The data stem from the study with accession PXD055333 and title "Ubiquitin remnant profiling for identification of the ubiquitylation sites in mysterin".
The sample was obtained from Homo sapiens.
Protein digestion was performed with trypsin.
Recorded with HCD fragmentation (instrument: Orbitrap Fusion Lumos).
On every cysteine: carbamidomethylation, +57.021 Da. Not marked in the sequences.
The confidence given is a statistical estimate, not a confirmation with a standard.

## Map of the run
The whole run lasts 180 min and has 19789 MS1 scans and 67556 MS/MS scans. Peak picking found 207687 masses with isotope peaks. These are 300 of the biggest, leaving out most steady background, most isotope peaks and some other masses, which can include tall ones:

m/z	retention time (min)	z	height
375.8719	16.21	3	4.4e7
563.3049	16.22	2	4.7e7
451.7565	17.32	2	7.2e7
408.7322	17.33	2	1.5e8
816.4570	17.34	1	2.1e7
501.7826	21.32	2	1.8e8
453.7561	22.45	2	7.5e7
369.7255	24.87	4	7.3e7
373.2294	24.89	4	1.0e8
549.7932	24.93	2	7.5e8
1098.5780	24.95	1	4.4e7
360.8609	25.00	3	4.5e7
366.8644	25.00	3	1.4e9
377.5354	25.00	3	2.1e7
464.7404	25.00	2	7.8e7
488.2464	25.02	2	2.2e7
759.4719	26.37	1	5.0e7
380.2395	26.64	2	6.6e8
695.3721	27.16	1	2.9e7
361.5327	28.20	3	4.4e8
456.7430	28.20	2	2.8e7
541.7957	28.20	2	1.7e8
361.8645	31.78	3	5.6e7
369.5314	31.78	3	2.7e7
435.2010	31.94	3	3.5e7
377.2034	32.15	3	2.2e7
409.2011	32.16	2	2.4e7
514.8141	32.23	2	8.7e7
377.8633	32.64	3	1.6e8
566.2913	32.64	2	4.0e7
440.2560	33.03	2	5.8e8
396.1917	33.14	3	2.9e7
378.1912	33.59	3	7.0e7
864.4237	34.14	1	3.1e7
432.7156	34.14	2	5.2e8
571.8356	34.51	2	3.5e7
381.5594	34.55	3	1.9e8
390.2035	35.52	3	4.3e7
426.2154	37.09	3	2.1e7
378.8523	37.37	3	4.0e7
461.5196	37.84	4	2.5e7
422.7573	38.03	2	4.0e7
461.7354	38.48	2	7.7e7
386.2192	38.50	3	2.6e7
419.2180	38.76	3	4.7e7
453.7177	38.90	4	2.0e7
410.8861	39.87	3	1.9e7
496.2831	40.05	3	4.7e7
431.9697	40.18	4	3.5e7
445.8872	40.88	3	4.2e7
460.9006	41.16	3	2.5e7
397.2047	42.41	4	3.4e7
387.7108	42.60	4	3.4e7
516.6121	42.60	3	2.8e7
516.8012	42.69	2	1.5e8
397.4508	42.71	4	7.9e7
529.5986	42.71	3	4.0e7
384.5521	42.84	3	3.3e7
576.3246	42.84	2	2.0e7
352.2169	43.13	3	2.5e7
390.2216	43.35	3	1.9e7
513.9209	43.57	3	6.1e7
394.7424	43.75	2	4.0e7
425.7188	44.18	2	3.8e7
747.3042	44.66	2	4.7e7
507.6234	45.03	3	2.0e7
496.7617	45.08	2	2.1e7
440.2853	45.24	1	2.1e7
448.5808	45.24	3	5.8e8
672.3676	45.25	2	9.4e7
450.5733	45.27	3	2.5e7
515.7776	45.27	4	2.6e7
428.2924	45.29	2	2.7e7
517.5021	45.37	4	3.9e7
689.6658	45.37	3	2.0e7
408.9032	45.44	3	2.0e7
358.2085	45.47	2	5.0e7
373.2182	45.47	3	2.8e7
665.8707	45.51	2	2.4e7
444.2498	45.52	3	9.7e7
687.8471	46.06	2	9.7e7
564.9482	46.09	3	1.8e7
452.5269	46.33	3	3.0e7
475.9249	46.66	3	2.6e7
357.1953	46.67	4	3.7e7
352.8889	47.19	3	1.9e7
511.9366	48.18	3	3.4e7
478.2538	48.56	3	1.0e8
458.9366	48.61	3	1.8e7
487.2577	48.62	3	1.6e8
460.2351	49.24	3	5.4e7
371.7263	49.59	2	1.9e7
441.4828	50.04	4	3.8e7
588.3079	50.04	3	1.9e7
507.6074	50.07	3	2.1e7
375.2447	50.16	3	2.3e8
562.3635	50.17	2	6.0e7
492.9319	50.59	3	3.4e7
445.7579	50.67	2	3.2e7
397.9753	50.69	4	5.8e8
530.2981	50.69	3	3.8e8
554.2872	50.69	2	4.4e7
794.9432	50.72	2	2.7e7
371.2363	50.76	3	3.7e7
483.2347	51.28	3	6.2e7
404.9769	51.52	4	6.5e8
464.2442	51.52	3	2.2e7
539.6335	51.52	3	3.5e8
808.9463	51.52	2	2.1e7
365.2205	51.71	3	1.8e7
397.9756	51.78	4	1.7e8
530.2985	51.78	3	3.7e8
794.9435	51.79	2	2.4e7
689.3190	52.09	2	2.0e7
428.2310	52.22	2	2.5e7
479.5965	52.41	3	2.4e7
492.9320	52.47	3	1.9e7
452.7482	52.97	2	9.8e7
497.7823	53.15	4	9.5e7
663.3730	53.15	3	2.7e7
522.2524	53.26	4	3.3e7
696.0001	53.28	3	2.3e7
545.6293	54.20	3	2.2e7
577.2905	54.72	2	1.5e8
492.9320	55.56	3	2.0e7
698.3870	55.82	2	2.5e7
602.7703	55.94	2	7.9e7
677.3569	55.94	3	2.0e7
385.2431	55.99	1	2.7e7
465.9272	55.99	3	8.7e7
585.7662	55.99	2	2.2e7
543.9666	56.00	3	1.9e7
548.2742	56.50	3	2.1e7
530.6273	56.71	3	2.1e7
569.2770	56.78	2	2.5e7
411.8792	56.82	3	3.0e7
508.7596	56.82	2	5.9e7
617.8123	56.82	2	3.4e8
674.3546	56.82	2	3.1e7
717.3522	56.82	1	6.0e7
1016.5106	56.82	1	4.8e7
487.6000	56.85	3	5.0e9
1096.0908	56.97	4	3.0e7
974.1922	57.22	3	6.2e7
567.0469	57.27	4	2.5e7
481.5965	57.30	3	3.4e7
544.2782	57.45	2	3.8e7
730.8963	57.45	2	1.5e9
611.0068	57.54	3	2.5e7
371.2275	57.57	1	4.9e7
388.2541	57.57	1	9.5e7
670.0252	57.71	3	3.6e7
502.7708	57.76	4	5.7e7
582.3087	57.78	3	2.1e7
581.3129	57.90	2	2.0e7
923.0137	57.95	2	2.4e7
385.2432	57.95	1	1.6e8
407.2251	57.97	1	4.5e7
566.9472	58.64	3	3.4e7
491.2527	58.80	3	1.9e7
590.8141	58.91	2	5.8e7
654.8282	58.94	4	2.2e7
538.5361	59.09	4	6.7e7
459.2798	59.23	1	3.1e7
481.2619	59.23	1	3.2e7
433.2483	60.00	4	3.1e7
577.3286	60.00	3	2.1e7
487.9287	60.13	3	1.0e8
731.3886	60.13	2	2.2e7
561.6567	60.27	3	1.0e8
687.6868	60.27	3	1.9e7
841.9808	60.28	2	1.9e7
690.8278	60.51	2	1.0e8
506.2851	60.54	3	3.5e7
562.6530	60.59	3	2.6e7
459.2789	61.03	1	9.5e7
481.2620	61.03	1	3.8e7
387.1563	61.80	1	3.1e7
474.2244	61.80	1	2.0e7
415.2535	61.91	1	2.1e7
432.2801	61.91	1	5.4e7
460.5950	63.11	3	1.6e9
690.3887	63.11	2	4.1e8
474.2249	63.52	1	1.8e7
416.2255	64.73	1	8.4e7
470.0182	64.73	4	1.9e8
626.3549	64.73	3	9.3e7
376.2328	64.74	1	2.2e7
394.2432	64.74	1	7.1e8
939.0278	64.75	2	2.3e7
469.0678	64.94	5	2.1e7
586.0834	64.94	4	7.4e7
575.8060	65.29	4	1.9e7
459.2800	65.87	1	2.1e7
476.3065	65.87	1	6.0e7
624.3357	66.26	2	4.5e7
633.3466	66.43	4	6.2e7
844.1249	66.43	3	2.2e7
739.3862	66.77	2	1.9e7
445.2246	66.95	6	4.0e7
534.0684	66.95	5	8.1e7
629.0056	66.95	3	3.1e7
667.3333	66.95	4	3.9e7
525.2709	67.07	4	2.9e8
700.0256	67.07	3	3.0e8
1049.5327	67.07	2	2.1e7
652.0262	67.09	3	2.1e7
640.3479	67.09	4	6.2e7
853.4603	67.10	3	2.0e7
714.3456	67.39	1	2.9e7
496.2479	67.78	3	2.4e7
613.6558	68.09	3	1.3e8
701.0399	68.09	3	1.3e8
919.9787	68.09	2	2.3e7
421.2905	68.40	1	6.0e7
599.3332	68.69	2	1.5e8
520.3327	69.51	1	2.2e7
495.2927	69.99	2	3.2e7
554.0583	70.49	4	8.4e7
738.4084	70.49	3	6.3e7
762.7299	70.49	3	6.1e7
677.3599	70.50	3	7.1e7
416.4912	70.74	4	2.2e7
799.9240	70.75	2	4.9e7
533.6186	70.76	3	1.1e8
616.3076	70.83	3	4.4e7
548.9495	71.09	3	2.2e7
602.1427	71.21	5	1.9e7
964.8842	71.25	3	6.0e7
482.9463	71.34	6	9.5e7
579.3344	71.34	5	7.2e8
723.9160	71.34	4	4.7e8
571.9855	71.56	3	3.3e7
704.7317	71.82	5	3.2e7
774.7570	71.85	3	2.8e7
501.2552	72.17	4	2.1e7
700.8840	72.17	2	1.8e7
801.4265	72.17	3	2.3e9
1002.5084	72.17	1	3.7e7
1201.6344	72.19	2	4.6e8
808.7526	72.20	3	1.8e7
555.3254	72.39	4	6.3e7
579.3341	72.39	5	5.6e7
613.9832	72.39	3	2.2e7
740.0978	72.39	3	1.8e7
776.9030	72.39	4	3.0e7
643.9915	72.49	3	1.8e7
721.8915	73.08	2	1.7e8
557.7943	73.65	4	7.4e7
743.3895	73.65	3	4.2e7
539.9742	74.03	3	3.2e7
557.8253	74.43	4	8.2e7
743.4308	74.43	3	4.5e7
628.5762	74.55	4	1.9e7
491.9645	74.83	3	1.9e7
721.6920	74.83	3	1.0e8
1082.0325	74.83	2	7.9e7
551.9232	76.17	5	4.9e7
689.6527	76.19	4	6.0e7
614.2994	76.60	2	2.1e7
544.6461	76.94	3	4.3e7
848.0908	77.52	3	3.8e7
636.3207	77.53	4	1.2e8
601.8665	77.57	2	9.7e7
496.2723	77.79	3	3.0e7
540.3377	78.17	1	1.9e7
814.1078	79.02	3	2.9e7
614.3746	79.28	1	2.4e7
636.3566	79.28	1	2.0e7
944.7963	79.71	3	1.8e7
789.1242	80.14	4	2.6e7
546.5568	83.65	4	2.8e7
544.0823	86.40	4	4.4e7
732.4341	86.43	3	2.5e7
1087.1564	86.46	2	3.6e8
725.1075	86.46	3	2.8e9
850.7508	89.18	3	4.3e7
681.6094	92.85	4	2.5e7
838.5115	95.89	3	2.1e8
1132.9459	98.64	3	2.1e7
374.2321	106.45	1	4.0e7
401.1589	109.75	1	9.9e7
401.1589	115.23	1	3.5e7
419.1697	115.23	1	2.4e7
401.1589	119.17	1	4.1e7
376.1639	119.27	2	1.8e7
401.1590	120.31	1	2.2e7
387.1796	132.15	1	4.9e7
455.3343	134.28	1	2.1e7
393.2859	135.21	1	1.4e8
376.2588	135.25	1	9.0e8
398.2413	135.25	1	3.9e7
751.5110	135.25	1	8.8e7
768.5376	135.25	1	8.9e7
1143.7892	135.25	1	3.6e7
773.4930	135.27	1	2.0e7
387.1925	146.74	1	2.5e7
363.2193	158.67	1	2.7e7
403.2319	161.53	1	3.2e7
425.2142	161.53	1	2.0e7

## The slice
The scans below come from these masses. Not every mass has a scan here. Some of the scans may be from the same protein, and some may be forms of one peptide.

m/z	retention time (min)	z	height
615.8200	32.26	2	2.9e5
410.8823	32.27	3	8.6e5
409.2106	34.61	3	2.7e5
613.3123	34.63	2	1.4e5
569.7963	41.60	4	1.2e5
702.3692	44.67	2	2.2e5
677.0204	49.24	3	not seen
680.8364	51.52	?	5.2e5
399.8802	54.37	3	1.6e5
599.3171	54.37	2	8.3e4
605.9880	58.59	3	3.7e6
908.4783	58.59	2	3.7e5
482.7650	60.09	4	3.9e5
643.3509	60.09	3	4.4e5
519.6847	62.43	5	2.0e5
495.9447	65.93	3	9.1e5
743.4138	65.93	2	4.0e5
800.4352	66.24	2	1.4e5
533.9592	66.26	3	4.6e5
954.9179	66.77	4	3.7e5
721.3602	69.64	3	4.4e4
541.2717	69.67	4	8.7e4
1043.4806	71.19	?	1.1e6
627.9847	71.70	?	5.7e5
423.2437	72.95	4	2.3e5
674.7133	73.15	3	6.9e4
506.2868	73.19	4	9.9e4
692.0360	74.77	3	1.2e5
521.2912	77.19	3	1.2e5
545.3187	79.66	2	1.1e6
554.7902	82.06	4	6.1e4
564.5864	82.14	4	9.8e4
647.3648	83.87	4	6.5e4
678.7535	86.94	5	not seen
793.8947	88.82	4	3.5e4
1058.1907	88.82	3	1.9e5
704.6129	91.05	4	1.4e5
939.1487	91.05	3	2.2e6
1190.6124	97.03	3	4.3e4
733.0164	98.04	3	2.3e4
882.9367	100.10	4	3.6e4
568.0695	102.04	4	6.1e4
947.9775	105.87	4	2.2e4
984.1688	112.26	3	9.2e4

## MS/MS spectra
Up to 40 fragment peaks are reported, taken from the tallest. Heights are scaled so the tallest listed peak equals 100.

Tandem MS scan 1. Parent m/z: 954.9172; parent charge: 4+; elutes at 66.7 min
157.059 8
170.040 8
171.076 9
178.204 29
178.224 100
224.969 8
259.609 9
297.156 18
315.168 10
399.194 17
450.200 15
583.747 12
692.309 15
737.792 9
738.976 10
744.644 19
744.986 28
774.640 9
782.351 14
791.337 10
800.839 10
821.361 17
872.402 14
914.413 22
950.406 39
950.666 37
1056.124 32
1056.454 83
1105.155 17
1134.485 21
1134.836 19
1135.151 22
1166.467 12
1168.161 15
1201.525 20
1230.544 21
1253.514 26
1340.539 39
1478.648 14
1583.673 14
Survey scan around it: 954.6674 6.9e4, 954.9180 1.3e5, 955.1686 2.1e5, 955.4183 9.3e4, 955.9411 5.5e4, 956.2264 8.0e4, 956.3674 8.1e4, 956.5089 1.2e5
Peaks accounted for: none made
Peptide call: unidentified

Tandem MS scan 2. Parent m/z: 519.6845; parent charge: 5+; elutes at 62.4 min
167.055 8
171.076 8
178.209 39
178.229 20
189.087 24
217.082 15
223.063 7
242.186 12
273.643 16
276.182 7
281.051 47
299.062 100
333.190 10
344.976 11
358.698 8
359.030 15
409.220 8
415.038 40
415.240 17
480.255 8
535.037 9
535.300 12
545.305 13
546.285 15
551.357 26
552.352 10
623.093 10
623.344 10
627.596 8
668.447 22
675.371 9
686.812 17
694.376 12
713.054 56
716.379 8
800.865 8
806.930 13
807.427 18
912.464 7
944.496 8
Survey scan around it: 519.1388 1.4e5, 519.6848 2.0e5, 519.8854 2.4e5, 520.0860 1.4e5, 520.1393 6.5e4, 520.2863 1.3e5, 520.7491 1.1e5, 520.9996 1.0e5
Peaks accounted for:
| m/z | ion |
|---|---|
| 409.220 | y3 +AYR |
| 546.285 | y4 +H |
| 273.643 | y4++ |
| 716.379 | y6 +GL |
| 358.698 | y6++ |
| 415.240 | y7++ +L |
| 944.496 | y8 +D |
| 806.930 | y13++ |
| 713.054 | y18+++ |
| 217.082 | b2 +SE |
| 807.427 | b21+++ |
| 189.087 | a2 |
Peptide call: SELKPGELKPLSK[GG]EDLGLHAYR
ID confidence: moderate
Close rivals: SELK[GG]PGELKPLSKEDLGLHAYR - very weak
These differ only in where the modification sits.
From: Protein sprouty homolog 2 (SPRY2, O43597)

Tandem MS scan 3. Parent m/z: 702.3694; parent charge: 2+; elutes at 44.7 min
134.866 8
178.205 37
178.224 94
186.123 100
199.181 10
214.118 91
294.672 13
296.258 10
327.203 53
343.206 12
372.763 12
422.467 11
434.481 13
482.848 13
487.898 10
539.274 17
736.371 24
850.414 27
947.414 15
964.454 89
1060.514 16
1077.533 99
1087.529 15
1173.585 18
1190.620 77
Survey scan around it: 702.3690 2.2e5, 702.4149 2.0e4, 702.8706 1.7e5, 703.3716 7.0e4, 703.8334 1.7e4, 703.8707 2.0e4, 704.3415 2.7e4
Peaks accounted for:
| m/z | ion |
|---|---|
| 736.371 | y5 |
| 850.414 | y6 +N |
| 964.454 | y7 +N |
| 1077.533 | y8 +L |
| 539.274 | y8++ |
| 1190.620 | y9 +L |
| 214.118 | b2 +NV |
| 327.203 | b3 +L |
| 947.414 | y7-NH3 |
| 1060.514 | y8-NH3 |
| 1173.585 | y9-NH3 |
| 186.123 | a2 |
Peptide call: NVLLNNSEK[GG]MK
ID confidence: moderate
Close rivals: NVLLNNSEKMK[GG] - very weak
These differ only in where the modification sits.
From: RNA cytosine C(5)-methyltransferase NSUN2 (NSUN2, Q08J23)

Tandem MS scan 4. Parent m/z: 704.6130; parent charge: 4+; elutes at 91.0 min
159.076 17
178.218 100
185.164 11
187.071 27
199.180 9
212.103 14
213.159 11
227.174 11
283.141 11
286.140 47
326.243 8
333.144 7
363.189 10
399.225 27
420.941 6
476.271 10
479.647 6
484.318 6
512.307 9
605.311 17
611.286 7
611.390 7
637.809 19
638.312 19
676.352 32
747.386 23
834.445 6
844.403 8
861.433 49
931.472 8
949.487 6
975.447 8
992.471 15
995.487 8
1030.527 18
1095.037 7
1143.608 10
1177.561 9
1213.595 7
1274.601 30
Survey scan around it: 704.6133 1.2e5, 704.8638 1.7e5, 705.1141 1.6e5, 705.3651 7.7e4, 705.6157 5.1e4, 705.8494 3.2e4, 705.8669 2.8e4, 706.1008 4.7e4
Peaks accounted for:
| m/z | ion |
|---|---|
| 363.189 | y3 +TDK |
| 476.271 | y4 +I |
| 605.311 | y5 +E |
| 676.352 | y6 +A |
| 747.386 | y7 +A |
| 861.433 | y8 +N |
| 992.471 | y9 +M |
| 1177.561 | y11 +NA |
| 1274.601 | y12 +P |
| 637.809 | y12++ |
| 187.071 | b2 +DA |
| 286.140 | b3 +V |
| 399.225 | b4 +L |
| 512.307 | b5 +L |
| 844.403 | y8-NH3 |
| 975.447 | y9-NH3 |
| 159.076 | a2 |
| 185.164 | VL-CO internal |
| 199.180 | LL-CO internal |
| 212.103 | PN internal |
| 213.159 | VL internal |
| 227.174 | LL internal |
| 283.141 | PNA internal |
| 326.243 | VLL internal |
| 638.312 | y12++ 13C |
Peptide call: DAVLLVFANK[GG]QDLPNAMNAAEITDK
ID confidence: very strong
Close rivals: nothing close
From: ADP-ribosylation factor 1 (ARF1, P84077) (or a close relative)

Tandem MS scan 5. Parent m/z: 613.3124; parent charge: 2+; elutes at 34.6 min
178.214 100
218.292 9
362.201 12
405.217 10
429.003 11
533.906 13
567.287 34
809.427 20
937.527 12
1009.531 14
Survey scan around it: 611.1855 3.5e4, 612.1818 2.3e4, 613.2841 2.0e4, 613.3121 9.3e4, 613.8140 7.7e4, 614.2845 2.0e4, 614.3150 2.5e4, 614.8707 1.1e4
Peaks accounted for:
| m/z | ion |
|---|---|
| 567.287 | y4 |
| 809.427 | y5 +K[GG] |
| 405.217 | y5++ |
| 1009.531 | y7 +SL |
Peptide call: ESSLK[GG]YQTR
ID confidence: strong
Close rivals: nothing close
From: Mitotic checkpoint protein BUB3 (BUB3, O43684)

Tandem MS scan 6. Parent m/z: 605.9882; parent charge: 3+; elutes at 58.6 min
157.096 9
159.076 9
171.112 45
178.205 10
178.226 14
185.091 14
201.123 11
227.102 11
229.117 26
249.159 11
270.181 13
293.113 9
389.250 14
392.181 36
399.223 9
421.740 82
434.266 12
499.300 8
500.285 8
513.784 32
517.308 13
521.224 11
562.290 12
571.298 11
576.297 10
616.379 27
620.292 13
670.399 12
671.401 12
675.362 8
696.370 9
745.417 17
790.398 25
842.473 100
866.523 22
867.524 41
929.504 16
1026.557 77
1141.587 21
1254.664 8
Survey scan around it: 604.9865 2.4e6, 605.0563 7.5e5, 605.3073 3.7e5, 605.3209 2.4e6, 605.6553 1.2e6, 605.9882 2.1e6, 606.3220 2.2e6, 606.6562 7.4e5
Peaks accounted for:
| m/z | ion |
|---|---|
| 389.250 | y2 +K[GG]K |
| 517.308 | y3 +Q |
| 616.379 | y4 +V |
| 745.417 | y5 +E |
| 842.473 | y6 +P |
| 421.740 | y6++ |
| 929.504 | y7 +S |
| 1026.557 | y8 +P |
| 513.784 | y8++ |
| 1141.587 | y9 +D |
| 571.298 | y9++ |
| 1254.664 | y10 +L |
| 171.112 | b2 +VA |
| 270.181 | b3 +V |
| 399.223 | b4 +E |
| 562.290 | b5 +Y |
| 675.362 | b6 +L |
| 790.398 | b7 +D |
| 499.300 | y3-H2O |
| 500.285 | y3-NH3 |
| 157.096 | PS-CO internal |
| 185.091 | PS internal |
| 201.123 | VE-CO internal |
| 227.102 | PE internal |
| 229.117 | VE internal |
| 293.113 | EY internal |
| 392.181 | VEY internal |
| 521.224 | EYLD internal |
| 696.370 | PEVQK[GG] internal |
Peptide call: VAVEYLDPSPEVQK[GG]K
ID confidence: very strong
Close rivals: nothing close
From: Mitotic checkpoint protein BUB3 (BUB3, O43684)

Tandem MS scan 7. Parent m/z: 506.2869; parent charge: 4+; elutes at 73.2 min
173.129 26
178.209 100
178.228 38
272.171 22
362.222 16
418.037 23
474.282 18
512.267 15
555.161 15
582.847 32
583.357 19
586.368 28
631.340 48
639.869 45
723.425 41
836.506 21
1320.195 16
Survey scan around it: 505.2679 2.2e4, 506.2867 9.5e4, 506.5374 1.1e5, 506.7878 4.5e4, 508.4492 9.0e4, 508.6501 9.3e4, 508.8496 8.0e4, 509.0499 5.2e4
Peaks accounted for:
| m/z | ion |
|---|---|
| 586.368 | y5 |
| 723.425 | y6 +H |
| 362.222 | y6++ |
| 836.506 | y7 +L |
| 582.847 | y10++ +SLQ |
| 639.869 | y11++ +N |
| 512.267 | b3-H2O |
Peptide call: K[GG]WTTLNSLQLHGLQLR
ID confidence: strong
Close rivals: nothing close
From: RNA cytosine C(5)-methyltransferase NSUN2 (NSUN2, Q08J23)

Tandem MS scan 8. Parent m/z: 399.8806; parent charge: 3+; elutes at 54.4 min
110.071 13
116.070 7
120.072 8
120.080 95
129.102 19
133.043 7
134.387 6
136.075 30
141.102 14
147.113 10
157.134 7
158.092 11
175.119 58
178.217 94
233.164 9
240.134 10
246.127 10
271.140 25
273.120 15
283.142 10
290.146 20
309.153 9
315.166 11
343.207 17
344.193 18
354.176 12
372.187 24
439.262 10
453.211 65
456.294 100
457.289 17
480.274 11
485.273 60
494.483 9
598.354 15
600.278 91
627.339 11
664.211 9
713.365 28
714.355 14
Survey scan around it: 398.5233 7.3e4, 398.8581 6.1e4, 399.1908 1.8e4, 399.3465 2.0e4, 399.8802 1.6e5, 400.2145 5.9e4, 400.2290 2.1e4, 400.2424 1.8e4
Peaks accounted for:
| m/z | ion |
|---|---|
| 175.119 | y1 +R |
| 290.146 | y2 +D |
| 453.211 | y3 +Y |
| 600.278 | y4 +F |
| 713.365 | y5 +L |
| 372.187 | b2 +K[GG]E |
| 485.273 | b3 +I |
| 598.354 | b4 +L |
| 158.092 | y1-NH3 |
| 273.120 | y2-NH3 |
| 354.176 | b2-H2O |
| 344.193 | a2 |
| 120.080 | imm. F |
| 136.075 | imm. Y |
Peptide call: K[GG]EILFYDR
ID confidence: very strong
Close rivals: nothing close
From: RNA cytosine C(5)-methyltransferase NSUN2 (NSUN2, Q08J23)

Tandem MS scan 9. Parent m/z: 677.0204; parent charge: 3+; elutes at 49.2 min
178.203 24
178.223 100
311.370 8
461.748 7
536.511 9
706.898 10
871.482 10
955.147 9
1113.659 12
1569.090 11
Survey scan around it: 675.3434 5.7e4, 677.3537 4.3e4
Peaks accounted for:
| m/z | ion |
|---|---|
| 1113.659 | y9 |
| 706.898 | y12++ +ADL |
| 871.482 | y15++ +EEA |
Peptide call: SAEEEAADLPTKPTK[GG]ISK
ID confidence: very weak
Close rivals: SAEEEAADLPTK[GG]PTKISK - very weak; SAEEEAADLPTKPTKISK[GG] - very weak
These differ only in where the modification sits.
From: PEST proteolytic signal-containing nuclear protein (PCNP, Q8WW12), if the peptide is right

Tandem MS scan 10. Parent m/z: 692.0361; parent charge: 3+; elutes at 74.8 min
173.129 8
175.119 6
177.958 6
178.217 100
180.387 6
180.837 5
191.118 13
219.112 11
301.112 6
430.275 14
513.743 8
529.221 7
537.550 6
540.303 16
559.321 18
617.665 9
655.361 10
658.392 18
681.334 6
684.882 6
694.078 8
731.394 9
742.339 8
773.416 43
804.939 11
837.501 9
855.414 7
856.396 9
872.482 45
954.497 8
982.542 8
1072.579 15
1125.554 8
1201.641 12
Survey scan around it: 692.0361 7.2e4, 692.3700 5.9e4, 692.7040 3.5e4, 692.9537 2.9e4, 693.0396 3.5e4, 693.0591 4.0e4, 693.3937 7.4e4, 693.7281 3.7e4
Peaks accounted for:
| m/z | ion |
|---|---|
| 175.119 | y1 +R |
| 430.275 | y4 +GVV |
| 559.321 | y5 +E |
| 658.392 | y6 +V |
| 773.416 | y7 +D |
| 872.482 | y8 +V |
| 1072.579 | y10 +SI |
| 1201.641 | y11 +E |
| 219.112 | b2 +FA |
| 191.118 | a2 |
Peptide call: FAANINK[GG]ESIVDVEGVVR
ID confidence: very strong
Close rivals: nothing close
From: Aspartate--tRNA ligase, cytoplasmic (DARS1, P14868)

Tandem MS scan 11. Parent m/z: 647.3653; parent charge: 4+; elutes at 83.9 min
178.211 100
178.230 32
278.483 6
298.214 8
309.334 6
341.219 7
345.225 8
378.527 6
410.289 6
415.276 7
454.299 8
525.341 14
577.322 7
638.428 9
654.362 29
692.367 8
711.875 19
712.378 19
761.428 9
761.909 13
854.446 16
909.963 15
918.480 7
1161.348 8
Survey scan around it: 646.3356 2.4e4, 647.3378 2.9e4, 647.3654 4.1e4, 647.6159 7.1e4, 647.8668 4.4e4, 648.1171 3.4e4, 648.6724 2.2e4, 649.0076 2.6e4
Peaks accounted for:
| m/z | ion |
|---|---|
| 654.362 | y10++ |
| 711.875 | y11++ +D |
| 854.446 | y14++ +GEV |
| 918.480 | y15++ +Q |
| 298.214 | b3 +IAI |
| 525.341 | b5 +LN |
| 638.428 | b6 +I |
| 909.963 | y15-NH3++ |
| 341.219 | ILN internal |
| 712.378 | y11++ 13C |
Peptide call: IAILNIIQGEVDPTQVHK[GG]SLQR
ID confidence: strong
Close rivals: nothing close
From: Tubulin gamma-1 chain (TUBG1, P23258) (or a close relative)

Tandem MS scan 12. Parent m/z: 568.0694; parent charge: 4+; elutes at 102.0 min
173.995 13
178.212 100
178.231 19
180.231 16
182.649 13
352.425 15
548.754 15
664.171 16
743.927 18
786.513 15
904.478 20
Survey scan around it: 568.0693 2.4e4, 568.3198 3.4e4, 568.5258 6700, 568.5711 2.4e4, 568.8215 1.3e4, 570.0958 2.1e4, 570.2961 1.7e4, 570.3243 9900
Peaks accounted for:
| m/z | ion |
|---|---|
| 904.478 | y7 |
| 743.927 | y12++ |
Peptide call: LADLK[GG]QLWGLLIEETEKR
ID confidence: weak
Close rivals: nothing close
From: Spectrin beta chain, non-erythrocytic 1 (SPTBN1, Q01082), if the peptide is right

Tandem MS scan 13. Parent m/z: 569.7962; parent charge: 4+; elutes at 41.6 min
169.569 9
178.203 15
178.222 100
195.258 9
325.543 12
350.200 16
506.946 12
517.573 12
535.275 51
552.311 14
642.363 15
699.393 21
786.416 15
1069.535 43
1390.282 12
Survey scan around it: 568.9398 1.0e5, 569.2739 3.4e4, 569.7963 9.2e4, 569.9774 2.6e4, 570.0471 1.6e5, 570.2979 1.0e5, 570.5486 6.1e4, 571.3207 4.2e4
Peaks accounted for:
| m/z | ion |
|---|---|
| 642.363 | y4 |
| 699.393 | y5 +G |
| 350.200 | y5++ |
| 786.416 | y6 +S |
| 1069.535 | y9 +PDA |
| 535.275 | y9++ |
| 552.311 | b6 |
Peptide call: AKPSPAPPSTTTAPDASGPQK[GG]R
ID confidence: weak
Close rivals: nothing close
From: Peroxisomal biogenesis factor 19 (PEX19, P40855), if the peptide is right

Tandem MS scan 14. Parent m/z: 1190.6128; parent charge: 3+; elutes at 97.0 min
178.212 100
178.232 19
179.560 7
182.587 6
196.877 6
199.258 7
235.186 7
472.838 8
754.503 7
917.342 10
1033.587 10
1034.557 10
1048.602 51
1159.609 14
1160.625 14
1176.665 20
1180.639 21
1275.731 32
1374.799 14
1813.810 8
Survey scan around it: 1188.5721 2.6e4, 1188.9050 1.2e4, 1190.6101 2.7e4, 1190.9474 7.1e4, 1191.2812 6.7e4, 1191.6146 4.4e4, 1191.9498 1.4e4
Peaks accounted for:
| m/z | ion |
|---|---|
| 1048.602 | y9 |
| 1176.665 | y10 +Q |
| 1275.731 | y11 +V |
| 1374.799 | y12 +V |
| 1180.639 | b9 |
Peptide call: K[GG]LVQTYSVFPNQDEMSDVVVQPYNSLLTLK
ID confidence: weak
Close rivals: nothing close
From: Tubulin gamma-1 chain (TUBG1, P23258), if the peptide is right

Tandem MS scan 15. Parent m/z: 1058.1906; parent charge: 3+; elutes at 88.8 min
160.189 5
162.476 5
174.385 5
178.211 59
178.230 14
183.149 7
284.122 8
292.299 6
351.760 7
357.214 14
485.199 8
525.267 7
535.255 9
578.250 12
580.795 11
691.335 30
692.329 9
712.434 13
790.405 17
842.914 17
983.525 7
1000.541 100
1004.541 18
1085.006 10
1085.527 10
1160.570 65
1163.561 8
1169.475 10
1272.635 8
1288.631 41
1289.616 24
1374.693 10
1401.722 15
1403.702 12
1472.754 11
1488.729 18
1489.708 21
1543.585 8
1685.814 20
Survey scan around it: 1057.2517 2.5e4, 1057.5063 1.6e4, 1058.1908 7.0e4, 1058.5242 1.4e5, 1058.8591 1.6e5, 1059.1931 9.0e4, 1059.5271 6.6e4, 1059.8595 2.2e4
Peaks accounted for:
| m/z | ion |
|---|---|
| 578.250 | y4 |
| 691.335 | y5 +L |
| 790.405 | y6 +V |
| 1000.541 | y8 +PI |
| 1160.570 | y9 +C |
| 580.795 | y9++ |
| 1288.631 | y10 +Q |
| 1401.722 | y11 +L |
| 1472.754 | y12 +A |
| 842.914 | y14++ +PD |
| 1085.006 | y19++ |
| 357.214 | b4 |
| 712.434 | b6 +LK[GG] |
| 1004.541 | b8 +YE |
| 1374.693 | b12 |
| 1488.729 | b13 +N |
| 983.525 | y8-NH3 |
| 284.122 | PDA internal |
| 485.199 | PDSAN internal |
| 525.267 | PDALQ internal |
| 535.255 | K[GG]YE internal |
Peptide call: GSIVLK[GG]YEPDSANPDALQCPIVLCGWR
ID confidence: very strong
Close rivals: nothing close
From: RNA cytosine C(5)-methyltransferase NSUN2 (NSUN2, Q08J23)

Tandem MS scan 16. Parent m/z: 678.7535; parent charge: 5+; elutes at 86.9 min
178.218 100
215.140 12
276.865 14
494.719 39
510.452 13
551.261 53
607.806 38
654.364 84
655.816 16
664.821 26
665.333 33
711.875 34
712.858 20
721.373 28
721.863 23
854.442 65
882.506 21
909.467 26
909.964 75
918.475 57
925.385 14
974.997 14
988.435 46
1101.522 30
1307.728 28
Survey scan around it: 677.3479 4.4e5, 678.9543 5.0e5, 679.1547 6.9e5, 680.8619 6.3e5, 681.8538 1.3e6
Compared with scan 11, this peptide measures about 803.30 Da heavier. Shared peaks include that scan's y10++, y11++, y14++ and y15++. Shifted by that mass: scan 11's b3 to 1101.522 (b9 here).
Peaks accounted for:
| m/z | ion |
|---|---|
| 882.506 | y6 |
| 1307.728 | y10 |
| 654.364 | y10++ |
| 711.875 | y11++ +D |
| 854.442 | y14++ +GEV |
| 918.475 | y15++ +Q |
| 974.997 | y16++ +I |
| 988.435 | b8 |
| 494.719 | b8++ |
| 1101.522 | b9 +I |
| 551.261 | b9++ |
| 607.806 | b10++ +L |
| 664.821 | b11++ +N |
| 721.373 | b12++ +I |
| 909.467 | y15-H2O++ |
| 909.964 | y15-NH3++ |
| 655.816 | b11-H2O++ |
| 712.858 | b12-NH3++ |
Peptide call: QTNHCYIAILNIIQGEVDPTQVHK[GG]SLQR
ID confidence: strong
Close rivals: nothing close
From: Tubulin gamma-1 chain (TUBG1, P23258) (or a close relative)

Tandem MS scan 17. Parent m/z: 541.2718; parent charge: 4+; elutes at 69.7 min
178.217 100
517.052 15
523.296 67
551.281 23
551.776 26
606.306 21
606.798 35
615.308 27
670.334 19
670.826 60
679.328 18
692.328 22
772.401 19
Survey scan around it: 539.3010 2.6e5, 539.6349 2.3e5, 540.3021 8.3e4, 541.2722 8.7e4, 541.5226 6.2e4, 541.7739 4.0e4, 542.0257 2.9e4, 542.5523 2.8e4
Peaks accounted for:
| m/z | ion |
|---|---|
| 772.401 | y5 |
| 551.281 | y8++ +LES |
| 615.308 | y9++ +Q |
| 679.328 | y10++ +Q |
| 692.328 | b6 |
| 606.306 | y9-H2O++ |
| 606.798 | y9-NH3++ |
| 670.334 | y10-H2O++ |
| 670.826 | y10-NH3++ |
Peptide call: LGTQEYLQQLESHMK[GG]SR
ID confidence: strong
Close rivals: nothing close
From: Enhancer of mRNA-decapping protein 4 (EDC4, Q6P2E9)

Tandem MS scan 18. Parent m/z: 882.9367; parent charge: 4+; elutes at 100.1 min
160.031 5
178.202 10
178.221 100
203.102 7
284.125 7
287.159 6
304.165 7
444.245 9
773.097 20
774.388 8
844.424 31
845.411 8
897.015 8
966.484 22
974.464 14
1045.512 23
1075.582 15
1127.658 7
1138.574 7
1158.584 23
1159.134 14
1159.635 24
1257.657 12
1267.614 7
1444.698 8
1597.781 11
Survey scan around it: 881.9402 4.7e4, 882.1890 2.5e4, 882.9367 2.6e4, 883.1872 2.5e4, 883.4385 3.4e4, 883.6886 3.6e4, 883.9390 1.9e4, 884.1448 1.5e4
Peaks accounted for:
| m/z | ion |
|---|---|
| 974.464 | y7 |
| 1045.512 | y8 +A |
| 1158.584 | y9 +I |
| 1257.657 | y10 +V |
| 844.424 | y14++ |
| 966.484 | y16++ +PF |
| 203.102 | b2 +TT |
| 444.245 | b4 +QL |
| 1597.781 | b14 |
| 284.125 | PEG internal |
| 304.165 | GFV internal |
Peptide call: TTQLIEMLHADMNVPFPEGFVIANDVDNK[GG]R
ID confidence: strong
Close rivals: nothing close
From: RNA cytosine C(5)-methyltransferase NSUN2 (NSUN2, Q08J23)

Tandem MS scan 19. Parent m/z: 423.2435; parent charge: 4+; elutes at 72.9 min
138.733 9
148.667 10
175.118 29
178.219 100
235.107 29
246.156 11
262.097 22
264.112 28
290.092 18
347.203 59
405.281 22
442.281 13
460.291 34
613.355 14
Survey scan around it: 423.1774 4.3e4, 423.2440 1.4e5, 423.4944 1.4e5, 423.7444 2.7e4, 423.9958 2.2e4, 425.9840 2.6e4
Peaks accounted for:
| m/z | ion |
|---|---|
| 175.118 | y1 +R |
| 246.156 | y2 +A |
| 347.203 | y3 +T |
| 460.291 | y4 +L |
| 613.355 | b5 |
| 442.281 | y4-H2O |
Peptide call: KIEEIK[GG]DFLLTAR
ID confidence: moderate
Close rivals: K[GG]IEEIKDFLLTAR - very weak
These differ only in where the modification sits.
From: Large ribosomal subunit protein eL38 (RPL38, P63173)

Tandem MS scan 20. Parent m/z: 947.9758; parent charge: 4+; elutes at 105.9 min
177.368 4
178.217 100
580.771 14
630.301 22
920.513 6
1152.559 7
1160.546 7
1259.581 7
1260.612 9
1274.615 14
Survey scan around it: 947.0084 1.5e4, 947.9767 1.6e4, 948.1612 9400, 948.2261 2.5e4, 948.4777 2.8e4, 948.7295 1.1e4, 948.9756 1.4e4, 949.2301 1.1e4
Relative to scan 4, the neutral mass is about 973.45 Da heavier. Shared peaks include that scan's y12. Moved by the same mass: that scan's b2 to 1160.546 (b10 here), b3 to 1259.581 (b11 here).
Peaks accounted for:
| m/z | ion |
|---|---|
| 1274.615 | y12 |
| 1152.559 | y20++ |
| 1160.546 | b10 |
| 580.771 | b10++ |
| 1259.581 | b11 +V |
| 630.301 | b11++ |
Peptide call: M[Oxidation]LAEDELRDAVLLVFANK[GG]QDLPNAMNAAEITDK
ID confidence: weak
Close rivals: nothing close
From: ADP-ribosylation factor 1 (ARF1, P84077) (or a close relative), if the peptide is right

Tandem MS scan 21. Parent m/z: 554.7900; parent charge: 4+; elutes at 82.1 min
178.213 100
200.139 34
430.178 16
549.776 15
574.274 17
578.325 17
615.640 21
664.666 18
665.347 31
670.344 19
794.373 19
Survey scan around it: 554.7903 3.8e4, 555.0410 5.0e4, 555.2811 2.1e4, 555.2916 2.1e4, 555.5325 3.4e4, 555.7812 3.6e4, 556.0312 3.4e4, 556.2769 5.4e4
Peaks accounted for:
| m/z | ion |
|---|---|
| 578.325 | y5 |
| 665.347 | y6 +S |
Peptide call: LTGLHK[GG]MWEVLESTTQTK
ID confidence: weak
Close rivals: nothing close
From: Spectrin beta chain, non-erythrocytic 1 (SPTBN1, Q01082), if the peptide is right

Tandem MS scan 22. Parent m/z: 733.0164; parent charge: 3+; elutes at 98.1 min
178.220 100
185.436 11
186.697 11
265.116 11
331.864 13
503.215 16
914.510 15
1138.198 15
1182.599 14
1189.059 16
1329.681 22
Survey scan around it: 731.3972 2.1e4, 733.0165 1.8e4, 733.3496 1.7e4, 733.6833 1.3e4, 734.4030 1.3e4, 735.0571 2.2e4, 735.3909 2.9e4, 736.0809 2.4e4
Peaks accounted for:
| m/z | ion |
|---|---|
| 1182.599 | y9 |
| 1329.681 | y10 +F |
| 503.215 | b4-H2O |
| 265.116 | a2 |
Peptide call: EYLDFAEFEDTLK[GG]TFSK
ID confidence: weak
Close rivals: EYLDFAEFEDTLKTFSK[GG] - very weak
These differ only in where the modification sits.
From: LisH domain-containing protein ARMC9 (ARMC9, Q7Z3E5), if the peptide is right

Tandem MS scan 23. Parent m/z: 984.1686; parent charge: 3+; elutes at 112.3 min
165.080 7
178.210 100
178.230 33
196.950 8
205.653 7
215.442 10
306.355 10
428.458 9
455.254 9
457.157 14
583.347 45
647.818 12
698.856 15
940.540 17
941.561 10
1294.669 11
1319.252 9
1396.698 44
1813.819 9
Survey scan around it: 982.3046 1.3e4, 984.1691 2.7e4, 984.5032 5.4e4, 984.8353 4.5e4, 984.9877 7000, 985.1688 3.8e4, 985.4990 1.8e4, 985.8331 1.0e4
Peaks accounted for:
| m/z | ion |
|---|---|
| 583.347 | y5 |
| 940.540 | y8 +PLF |
| 1396.698 | y12 |
| 698.856 | y12++ |
| 1294.669 | b10 |
| 647.818 | b10++ |
| 457.157 | PEDD internal |
Peptide call: LFGFK[GG]EDPFVFIPEDDPLFPPIEK
ID confidence: weak
Close rivals: nothing close
From: RNA cytosine C(5)-methyltransferase NSUN2 (NSUN2, Q08J23), if the peptide is right

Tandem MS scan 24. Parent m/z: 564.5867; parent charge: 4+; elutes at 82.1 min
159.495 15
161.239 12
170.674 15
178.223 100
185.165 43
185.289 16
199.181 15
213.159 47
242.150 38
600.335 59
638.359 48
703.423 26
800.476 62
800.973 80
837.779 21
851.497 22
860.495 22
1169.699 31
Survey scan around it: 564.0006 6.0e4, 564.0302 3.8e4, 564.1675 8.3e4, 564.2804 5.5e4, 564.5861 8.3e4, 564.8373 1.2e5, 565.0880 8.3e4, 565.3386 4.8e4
Peaks accounted for:
| m/z | ion |
|---|---|
| 1169.699 | y9 |
| 703.423 | y11++ +HV |
| 800.476 | y13++ +PP |
| 213.159 | b2 +VL |
| 185.165 | a2 |
| 800.973 | y13++ 13C |
Peptide call: VLLQTTPPHVIGQLDK[GG]LIR
ID confidence: weak
Close rivals: nothing close
From: Zinc transporter 6 (SLC30A6, Q6NXT4), if the peptide is right

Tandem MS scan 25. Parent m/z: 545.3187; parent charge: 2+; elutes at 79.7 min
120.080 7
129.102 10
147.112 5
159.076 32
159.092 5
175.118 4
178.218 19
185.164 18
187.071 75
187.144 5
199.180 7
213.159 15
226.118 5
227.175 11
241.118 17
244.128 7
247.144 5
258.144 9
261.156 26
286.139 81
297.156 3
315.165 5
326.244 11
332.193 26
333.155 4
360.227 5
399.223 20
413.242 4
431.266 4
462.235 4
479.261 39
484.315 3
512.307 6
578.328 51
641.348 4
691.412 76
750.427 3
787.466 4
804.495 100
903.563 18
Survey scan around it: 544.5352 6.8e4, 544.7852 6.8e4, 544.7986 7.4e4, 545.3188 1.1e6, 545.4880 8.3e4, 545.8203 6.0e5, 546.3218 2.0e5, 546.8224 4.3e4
Relative to scan 4, the neutral mass is about 1725.80 Da lighter. Recurring here: scan 4's b2, b3, b4 and b5.
Peaks accounted for:
| m/z | ion |
|---|---|
| 147.112 | y1 +K |
| 261.156 | y2 +N |
| 332.193 | y3 +A |
| 479.261 | y4 +F |
| 578.328 | y5 +V |
| 691.412 | y6 +L |
| 804.495 | y7 +L |
| 903.563 | y8 +V |
| 187.071 | b2 +DA |
| 286.139 | b3 +V |
| 399.223 | b4 +L |
| 512.307 | b5 +L |
| 129.102 | y1-H2O |
| 244.128 | y2-NH3 |
| 315.165 | y3-NH3 |
| 462.235 | y4-NH3 |
| 787.466 | y7-NH3 |
| 159.076 | a2 |
| 258.144 | a3 |
| 484.315 | a5 |
| 185.164 | VL-CO internal |
| 199.180 | LL-CO internal |
| 213.159 | VL internal |
| 227.175 | LL internal |
| 247.144 | VF internal |
| 326.244 | VLL internal |
| 333.155 | FAN internal |
| 360.227 | LVF internal |
| 431.266 | LVFA internal |
| 120.080 | imm. F |
Peptide call: DAVLLVFANK
ID confidence: very strong
Close rivals: nothing close
From: ADP-ribosylation factor 1 (ARF1, P84077) (or a close relative)

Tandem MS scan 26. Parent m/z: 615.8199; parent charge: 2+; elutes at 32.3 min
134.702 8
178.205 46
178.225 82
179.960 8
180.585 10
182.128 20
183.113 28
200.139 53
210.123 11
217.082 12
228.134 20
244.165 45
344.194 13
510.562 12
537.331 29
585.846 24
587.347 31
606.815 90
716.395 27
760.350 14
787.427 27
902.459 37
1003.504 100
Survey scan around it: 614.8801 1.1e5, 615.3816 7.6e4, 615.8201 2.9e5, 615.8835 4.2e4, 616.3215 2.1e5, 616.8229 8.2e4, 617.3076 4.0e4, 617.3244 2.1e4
Peaks accounted for:
| m/z | ion |
|---|---|
| 244.165 | y2 +PK |
| 587.347 | y4 +TK[GG] |
| 716.395 | y5 +E |
| 787.427 | y6 +A |
| 902.459 | y7 +D |
| 1003.504 | y8 +T |
| 228.134 | b2 +QV |
| 210.123 | b2-H2O |
| 200.139 | a2 |
| 606.815 | p-H2O++ |
| 217.082 | TD internal |
| 344.194 | TK[GG] internal |
Peptide call: QVTDAETK[GG]PK
ID confidence: very strong
Close rivals: nothing close
From: Mitotic checkpoint protein BUB3 (BUB3, O43684)

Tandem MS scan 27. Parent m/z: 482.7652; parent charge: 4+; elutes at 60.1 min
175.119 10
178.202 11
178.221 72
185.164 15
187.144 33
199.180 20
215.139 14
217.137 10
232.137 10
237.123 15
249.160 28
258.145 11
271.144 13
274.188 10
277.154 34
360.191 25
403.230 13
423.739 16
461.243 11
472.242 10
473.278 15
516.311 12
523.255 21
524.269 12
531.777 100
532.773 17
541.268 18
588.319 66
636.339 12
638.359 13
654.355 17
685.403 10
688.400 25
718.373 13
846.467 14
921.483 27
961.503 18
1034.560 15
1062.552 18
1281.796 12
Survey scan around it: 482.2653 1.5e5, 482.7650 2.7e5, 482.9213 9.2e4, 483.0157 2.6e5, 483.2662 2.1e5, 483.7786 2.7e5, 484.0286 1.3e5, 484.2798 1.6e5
Peaks accounted for:
| m/z | ion |
|---|---|
| 718.373 | y5 |
| 846.467 | y6 +K |
| 423.739 | y6++ |
| 961.503 | y7 +D |
| 1062.552 | y8 +T |
| 531.777 | y8++ |
| 588.319 | y9++ +I |
| 277.154 | b2 +YL |
| 541.268 | b4 +YT |
| 654.355 | b5 +L |
| 258.145 | y2-H2O |
| 472.242 | y7-H2O++ |
| 523.255 | b4-H2O |
| 636.339 | b5-H2O |
| 249.160 | a2 |
| 187.144 | TL-CO internal |
| 215.139 | TL internal |
Peptide call: YLYTLVITDKEK[GG]AEK
ID confidence: strong
Close rivals: YLYTLVITDK[GG]EKAEK - very weak
These differ only in where the modification sits.
From: Large ribosomal subunit protein eL38 (RPL38, P63173)

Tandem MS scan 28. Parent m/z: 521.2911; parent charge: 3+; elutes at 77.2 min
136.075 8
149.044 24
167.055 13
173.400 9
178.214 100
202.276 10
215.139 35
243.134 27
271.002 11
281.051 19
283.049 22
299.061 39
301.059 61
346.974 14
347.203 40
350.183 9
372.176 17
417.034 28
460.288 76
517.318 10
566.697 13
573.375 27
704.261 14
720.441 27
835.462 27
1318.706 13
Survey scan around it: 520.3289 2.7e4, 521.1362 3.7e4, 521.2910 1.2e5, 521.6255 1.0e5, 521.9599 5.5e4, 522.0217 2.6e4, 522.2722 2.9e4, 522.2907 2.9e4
Peaks accounted for:
| m/z | ion |
|---|---|
| 347.203 | y3 +TAR |
| 460.288 | y4 +L |
| 573.375 | y5 +L |
| 720.441 | y6 +F |
| 835.462 | y7 +D |
| 243.134 | b2 +IE |
| 372.176 | b3 +E |
| 215.139 | a2 |
Peptide call: IEEIK[GG]DFLLTAR
ID confidence: very strong
Close rivals: nothing close
From: Large ribosomal subunit protein eL38 (RPL38, P63173)

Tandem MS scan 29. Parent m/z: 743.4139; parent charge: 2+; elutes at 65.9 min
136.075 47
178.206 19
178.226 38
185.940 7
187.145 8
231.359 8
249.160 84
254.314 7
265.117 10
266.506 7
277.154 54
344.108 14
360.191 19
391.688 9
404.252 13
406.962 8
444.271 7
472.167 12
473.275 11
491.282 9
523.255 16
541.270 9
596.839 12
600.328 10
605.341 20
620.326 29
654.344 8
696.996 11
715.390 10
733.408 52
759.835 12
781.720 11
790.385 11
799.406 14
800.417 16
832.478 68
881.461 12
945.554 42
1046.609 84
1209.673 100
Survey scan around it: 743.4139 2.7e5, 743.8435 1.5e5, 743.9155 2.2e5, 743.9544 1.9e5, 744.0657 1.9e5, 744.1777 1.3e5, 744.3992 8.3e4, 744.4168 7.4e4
Relative to scan 27, the neutral mass is about 442.22 Da lighter. Shared peaks include scan 27's b2, b4 and b5. Moved by the same mass: that scan's y6 to 404.252 (y3 here), y8 to 620.326 (y5 here).
Peaks accounted for:
| m/z | ion |
|---|---|
| 404.252 | y3 +KEK |
| 620.326 | y5 +TD |
| 733.408 | y6 +I |
| 832.478 | y7 +V |
| 945.554 | y8 +L |
| 1046.609 | y9 +T |
| 1209.673 | y10 +Y |
| 605.341 | y10++ |
| 277.154 | b2 +YL |
| 541.270 | b4 +YT |
| 654.344 | b5 +L |
| 523.255 | b4-H2O |
| 596.839 | b10-H2O++ |
| 249.160 | a2 |
| 265.117 | YT internal |
| 136.075 | imm. Y |
Peptide call: YLYTLVITDKEK
ID confidence: very strong
Close rivals: nothing close
From: Large ribosomal subunit protein eL38 (RPL38, P63173)

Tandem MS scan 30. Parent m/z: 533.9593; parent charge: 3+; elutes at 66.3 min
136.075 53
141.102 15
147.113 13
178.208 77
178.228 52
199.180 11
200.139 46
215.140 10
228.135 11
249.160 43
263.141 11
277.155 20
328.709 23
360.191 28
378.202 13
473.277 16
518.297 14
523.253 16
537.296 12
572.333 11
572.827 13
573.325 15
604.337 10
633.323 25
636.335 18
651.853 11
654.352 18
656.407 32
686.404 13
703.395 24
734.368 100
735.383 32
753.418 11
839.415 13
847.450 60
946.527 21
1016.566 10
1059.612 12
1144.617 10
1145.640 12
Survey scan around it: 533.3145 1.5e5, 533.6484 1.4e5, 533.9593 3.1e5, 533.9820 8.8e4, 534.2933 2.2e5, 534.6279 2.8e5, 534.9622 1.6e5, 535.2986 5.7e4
Relative to scan 29, the neutral mass is about 114.04 Da heavier. Shared peaks include that scan's b2 and b5. Moved by the same mass: that scan's y3 to 518.297, y5 to 734.368, y6 to 847.450, y7 to 946.527, y8 to 1059.612.
Peaks accounted for:
| m/z | ion |
|---|---|
| 147.113 | y1 +K |
| 518.297 | y3 +K[GG]E |
| 633.323 | y4 +D |
| 734.368 | y5 +T |
| 847.450 | y6 +I |
| 946.527 | y7 +V |
| 1059.612 | y8 +L |
| 277.155 | b2 +YL |
| 654.352 | b5 +YTL |
| 753.418 | b6 +V |
| 523.253 | b4-H2O |
| 636.335 | b5-H2O |
| 249.160 | a2 |
| 215.140 | TL internal |
| 360.191 | LYT-H2O internal |
| 378.202 | LYT internal |
| 136.075 | imm. Y |
Peptide call: YLYTLVITDK[GG]EK
ID confidence: very strong
Close rivals: nothing close
From: Large ribosomal subunit protein eL38 (RPL38, P63173)

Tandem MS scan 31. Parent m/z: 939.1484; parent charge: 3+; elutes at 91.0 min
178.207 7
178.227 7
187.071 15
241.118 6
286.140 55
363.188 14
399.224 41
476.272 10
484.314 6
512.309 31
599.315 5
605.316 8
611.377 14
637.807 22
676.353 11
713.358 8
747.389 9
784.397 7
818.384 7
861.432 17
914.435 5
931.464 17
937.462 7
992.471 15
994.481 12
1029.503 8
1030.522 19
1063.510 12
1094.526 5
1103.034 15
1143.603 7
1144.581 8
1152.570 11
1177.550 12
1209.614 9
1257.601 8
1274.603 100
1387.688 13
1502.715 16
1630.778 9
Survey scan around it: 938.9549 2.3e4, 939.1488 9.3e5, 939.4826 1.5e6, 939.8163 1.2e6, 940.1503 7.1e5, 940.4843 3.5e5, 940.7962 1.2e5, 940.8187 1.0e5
The same neutral mass as scan 4, in a different charge state and at about the same time. The peaks in common include scan 4's y5, y6, y7, y8, y9, y11, y12 and y12++.
Peaks accounted for:
| m/z | ion |
|---|---|
| 363.188 | y3 +TDK |
| 476.272 | y4 +I |
| 605.316 | y5 +E |
| 676.353 | y6 +A |
| 747.389 | y7 +A |
| 861.432 | y8 +N |
| 992.471 | y9 +M |
| 1063.510 | y10 +A |
| 1177.550 | y11 +N |
| 1274.603 | y12 +P |
| 637.807 | y12++ |
| 1387.688 | y13 +L |
| 1502.715 | y14 +D |
| 1630.778 | y15 +Q |
| 1029.503 | y18++ +ANK[GG] |
| 1103.034 | y19++ +F |
| 1152.570 | y20++ +V |
| 187.071 | b2 +DA |
| 286.140 | b3 +V |
| 399.224 | b4 +L |
| 512.309 | b5 +L |
| 611.377 | b6 +V |
| 1094.526 | y19-NH3++ |
| 484.314 | a5 |
| 599.315 | K[GG]QDL internal |
Peptide call: DAVLLVFANK[GG]QDLPNAMNAAEITDK
ID confidence: very strong
Close rivals: nothing close
From: ADP-ribosylation factor 1 (ARF1, P84077) (or a close relative)

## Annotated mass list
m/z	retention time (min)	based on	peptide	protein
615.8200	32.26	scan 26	QVTDAETK[GG]PK	BUB3
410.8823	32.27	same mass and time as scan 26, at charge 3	QVTDAETK[GG]PK	BUB3
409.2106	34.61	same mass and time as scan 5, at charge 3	ESSLK[GG]YQTR	BUB3
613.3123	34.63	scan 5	ESSLK[GG]YQTR	BUB3
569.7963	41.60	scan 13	AKPSPAPPSTTTAPDASGPQK[GG]R (uncertain)	PEX19, if the peptide is right
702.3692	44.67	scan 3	NVLLNNSEK[GG]MK (site uncertain)	NSUN2
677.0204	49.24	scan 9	SAEEEAADLPTKPTK[GG]ISK (only a guess)	PCNP, if the peptide is right
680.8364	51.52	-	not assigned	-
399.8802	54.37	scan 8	K[GG]EILFYDR	NSUN2
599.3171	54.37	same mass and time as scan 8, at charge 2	K[GG]EILFYDR	NSUN2
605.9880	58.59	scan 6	VAVEYLDPSPEVQK[GG]K	BUB3
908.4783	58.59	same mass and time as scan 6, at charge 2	VAVEYLDPSPEVQK[GG]K	BUB3
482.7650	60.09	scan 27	YLYTLVITDKEK[GG]AEK (site uncertain)	RPL38
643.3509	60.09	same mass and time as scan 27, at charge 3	YLYTLVITDKEK[GG]AEK (site uncertain)	RPL38
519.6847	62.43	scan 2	SELKPGELKPLSK[GG]EDLGLHAYR (site uncertain)	SPRY2
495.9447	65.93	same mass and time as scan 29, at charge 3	YLYTLVITDKEK	RPL38
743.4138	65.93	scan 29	YLYTLVITDKEK	RPL38
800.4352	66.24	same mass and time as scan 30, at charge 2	YLYTLVITDK[GG]EK	RPL38
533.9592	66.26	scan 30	YLYTLVITDK[GG]EK	RPL38
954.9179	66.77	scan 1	not assigned	-
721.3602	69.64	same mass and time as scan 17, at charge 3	LGTQEYLQQLESHMK[GG]SR	EDC4
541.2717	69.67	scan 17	LGTQEYLQQLESHMK[GG]SR	EDC4
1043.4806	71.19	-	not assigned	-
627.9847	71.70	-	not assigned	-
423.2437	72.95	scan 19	KIEEIK[GG]DFLLTAR (site uncertain)	RPL38
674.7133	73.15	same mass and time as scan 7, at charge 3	K[GG]WTTLNSLQLHGLQLR	NSUN2
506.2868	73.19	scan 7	K[GG]WTTLNSLQLHGLQLR	NSUN2
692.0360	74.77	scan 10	FAANINK[GG]ESIVDVEGVVR	DARS1
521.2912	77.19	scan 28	IEEIK[GG]DFLLTAR	RPL38
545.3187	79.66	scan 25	DAVLLVFANK	ARF1 (or a close relative)
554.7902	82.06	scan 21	LTGLHK[GG]MWEVLESTTQTK (uncertain)	SPTBN1, if the peptide is right
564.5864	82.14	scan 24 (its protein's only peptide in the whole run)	VLLQTTPPHVIGQLDK[GG]LIR (uncertain)	SLC30A6, if the peptide is right (rests on one peptide)
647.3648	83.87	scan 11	IAILNIIQGEVDPTQVHK[GG]SLQR	TUBG1 (or a close relative)
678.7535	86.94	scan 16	QTNHCYIAILNIIQGEVDPTQVHK[GG]SLQR	TUBG1 (or a close relative)
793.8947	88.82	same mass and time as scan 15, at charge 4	GSIVLK[GG]YEPDSANPDALQCPIVLCGWR	NSUN2
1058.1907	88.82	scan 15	GSIVLK[GG]YEPDSANPDALQCPIVLCGWR	NSUN2
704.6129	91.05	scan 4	DAVLLVFANK[GG]QDLPNAMNAAEITDK	ARF1 (or a close relative)
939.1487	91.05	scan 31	DAVLLVFANK[GG]QDLPNAMNAAEITDK	ARF1 (or a close relative)
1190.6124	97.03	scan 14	K[GG]LVQTYSVFPNQDEMSDVVVQPYNSLLTLK (uncertain)	TUBG1, if the peptide is right
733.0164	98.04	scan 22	EYLDFAEFEDTLK[GG]TFSK (uncertain)	ARMC9, if the peptide is right
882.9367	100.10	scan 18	TTQLIEMLHADMNVPFPEGFVIANDVDNK[GG]R	NSUN2
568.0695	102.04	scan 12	LADLK[GG]QLWGLLIEETEKR (uncertain)	SPTBN1, if the peptide is right
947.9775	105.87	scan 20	M[Oxidation]LAEDELRDAVLLVFANK[GG]QDLPNAMNAAEITDK (uncertain)	ARF1 (or a close relative), if the peptide is right
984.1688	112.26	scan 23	LFGFK[GG]EDPFVFIPEDDPLFPPIEK (uncertain)	NSUN2, if the peptide is right

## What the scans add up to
- Scans 3, 7, 8, 15 and 18: 5 peptides of RNA cytosine C(5)-methyltransferase NSUN2 (NSUN2, Q08J23). These scans cover residues 191-220, 257-264, 286-301, 569-579 and 655-681 of its 767 residues. Scan 23 may belong here too.
- Scans 4, 25 and 31: 2 peptides of ADP-ribosylation factor 1 (ARF1, P84077). These scans cover residues 118-142 of its 181 residues. Each could also come from a close relative. Scan 20 may belong here too.
- Scans 5, 6 and 26: 3 peptides of Mitotic checkpoint protein BUB3 (BUB3, O43684). These scans cover residues 175-183, 203-217 and 315-324 of its 328 residues.
- Scans 11 and 16: 2 peptides of Tubulin gamma-1 chain (TUBG1, P23258). These scans cover residues 312-339 of its 451 residues. Each could also come from a close relative. Scan 14 may belong here too.
- Scans 19, 27, 28, 29 and 30: 4 peptides of Large ribosomal subunit protein eL38 (RPL38, P63173). These scans cover residues 4-16 and 41-55 of its 70 residues.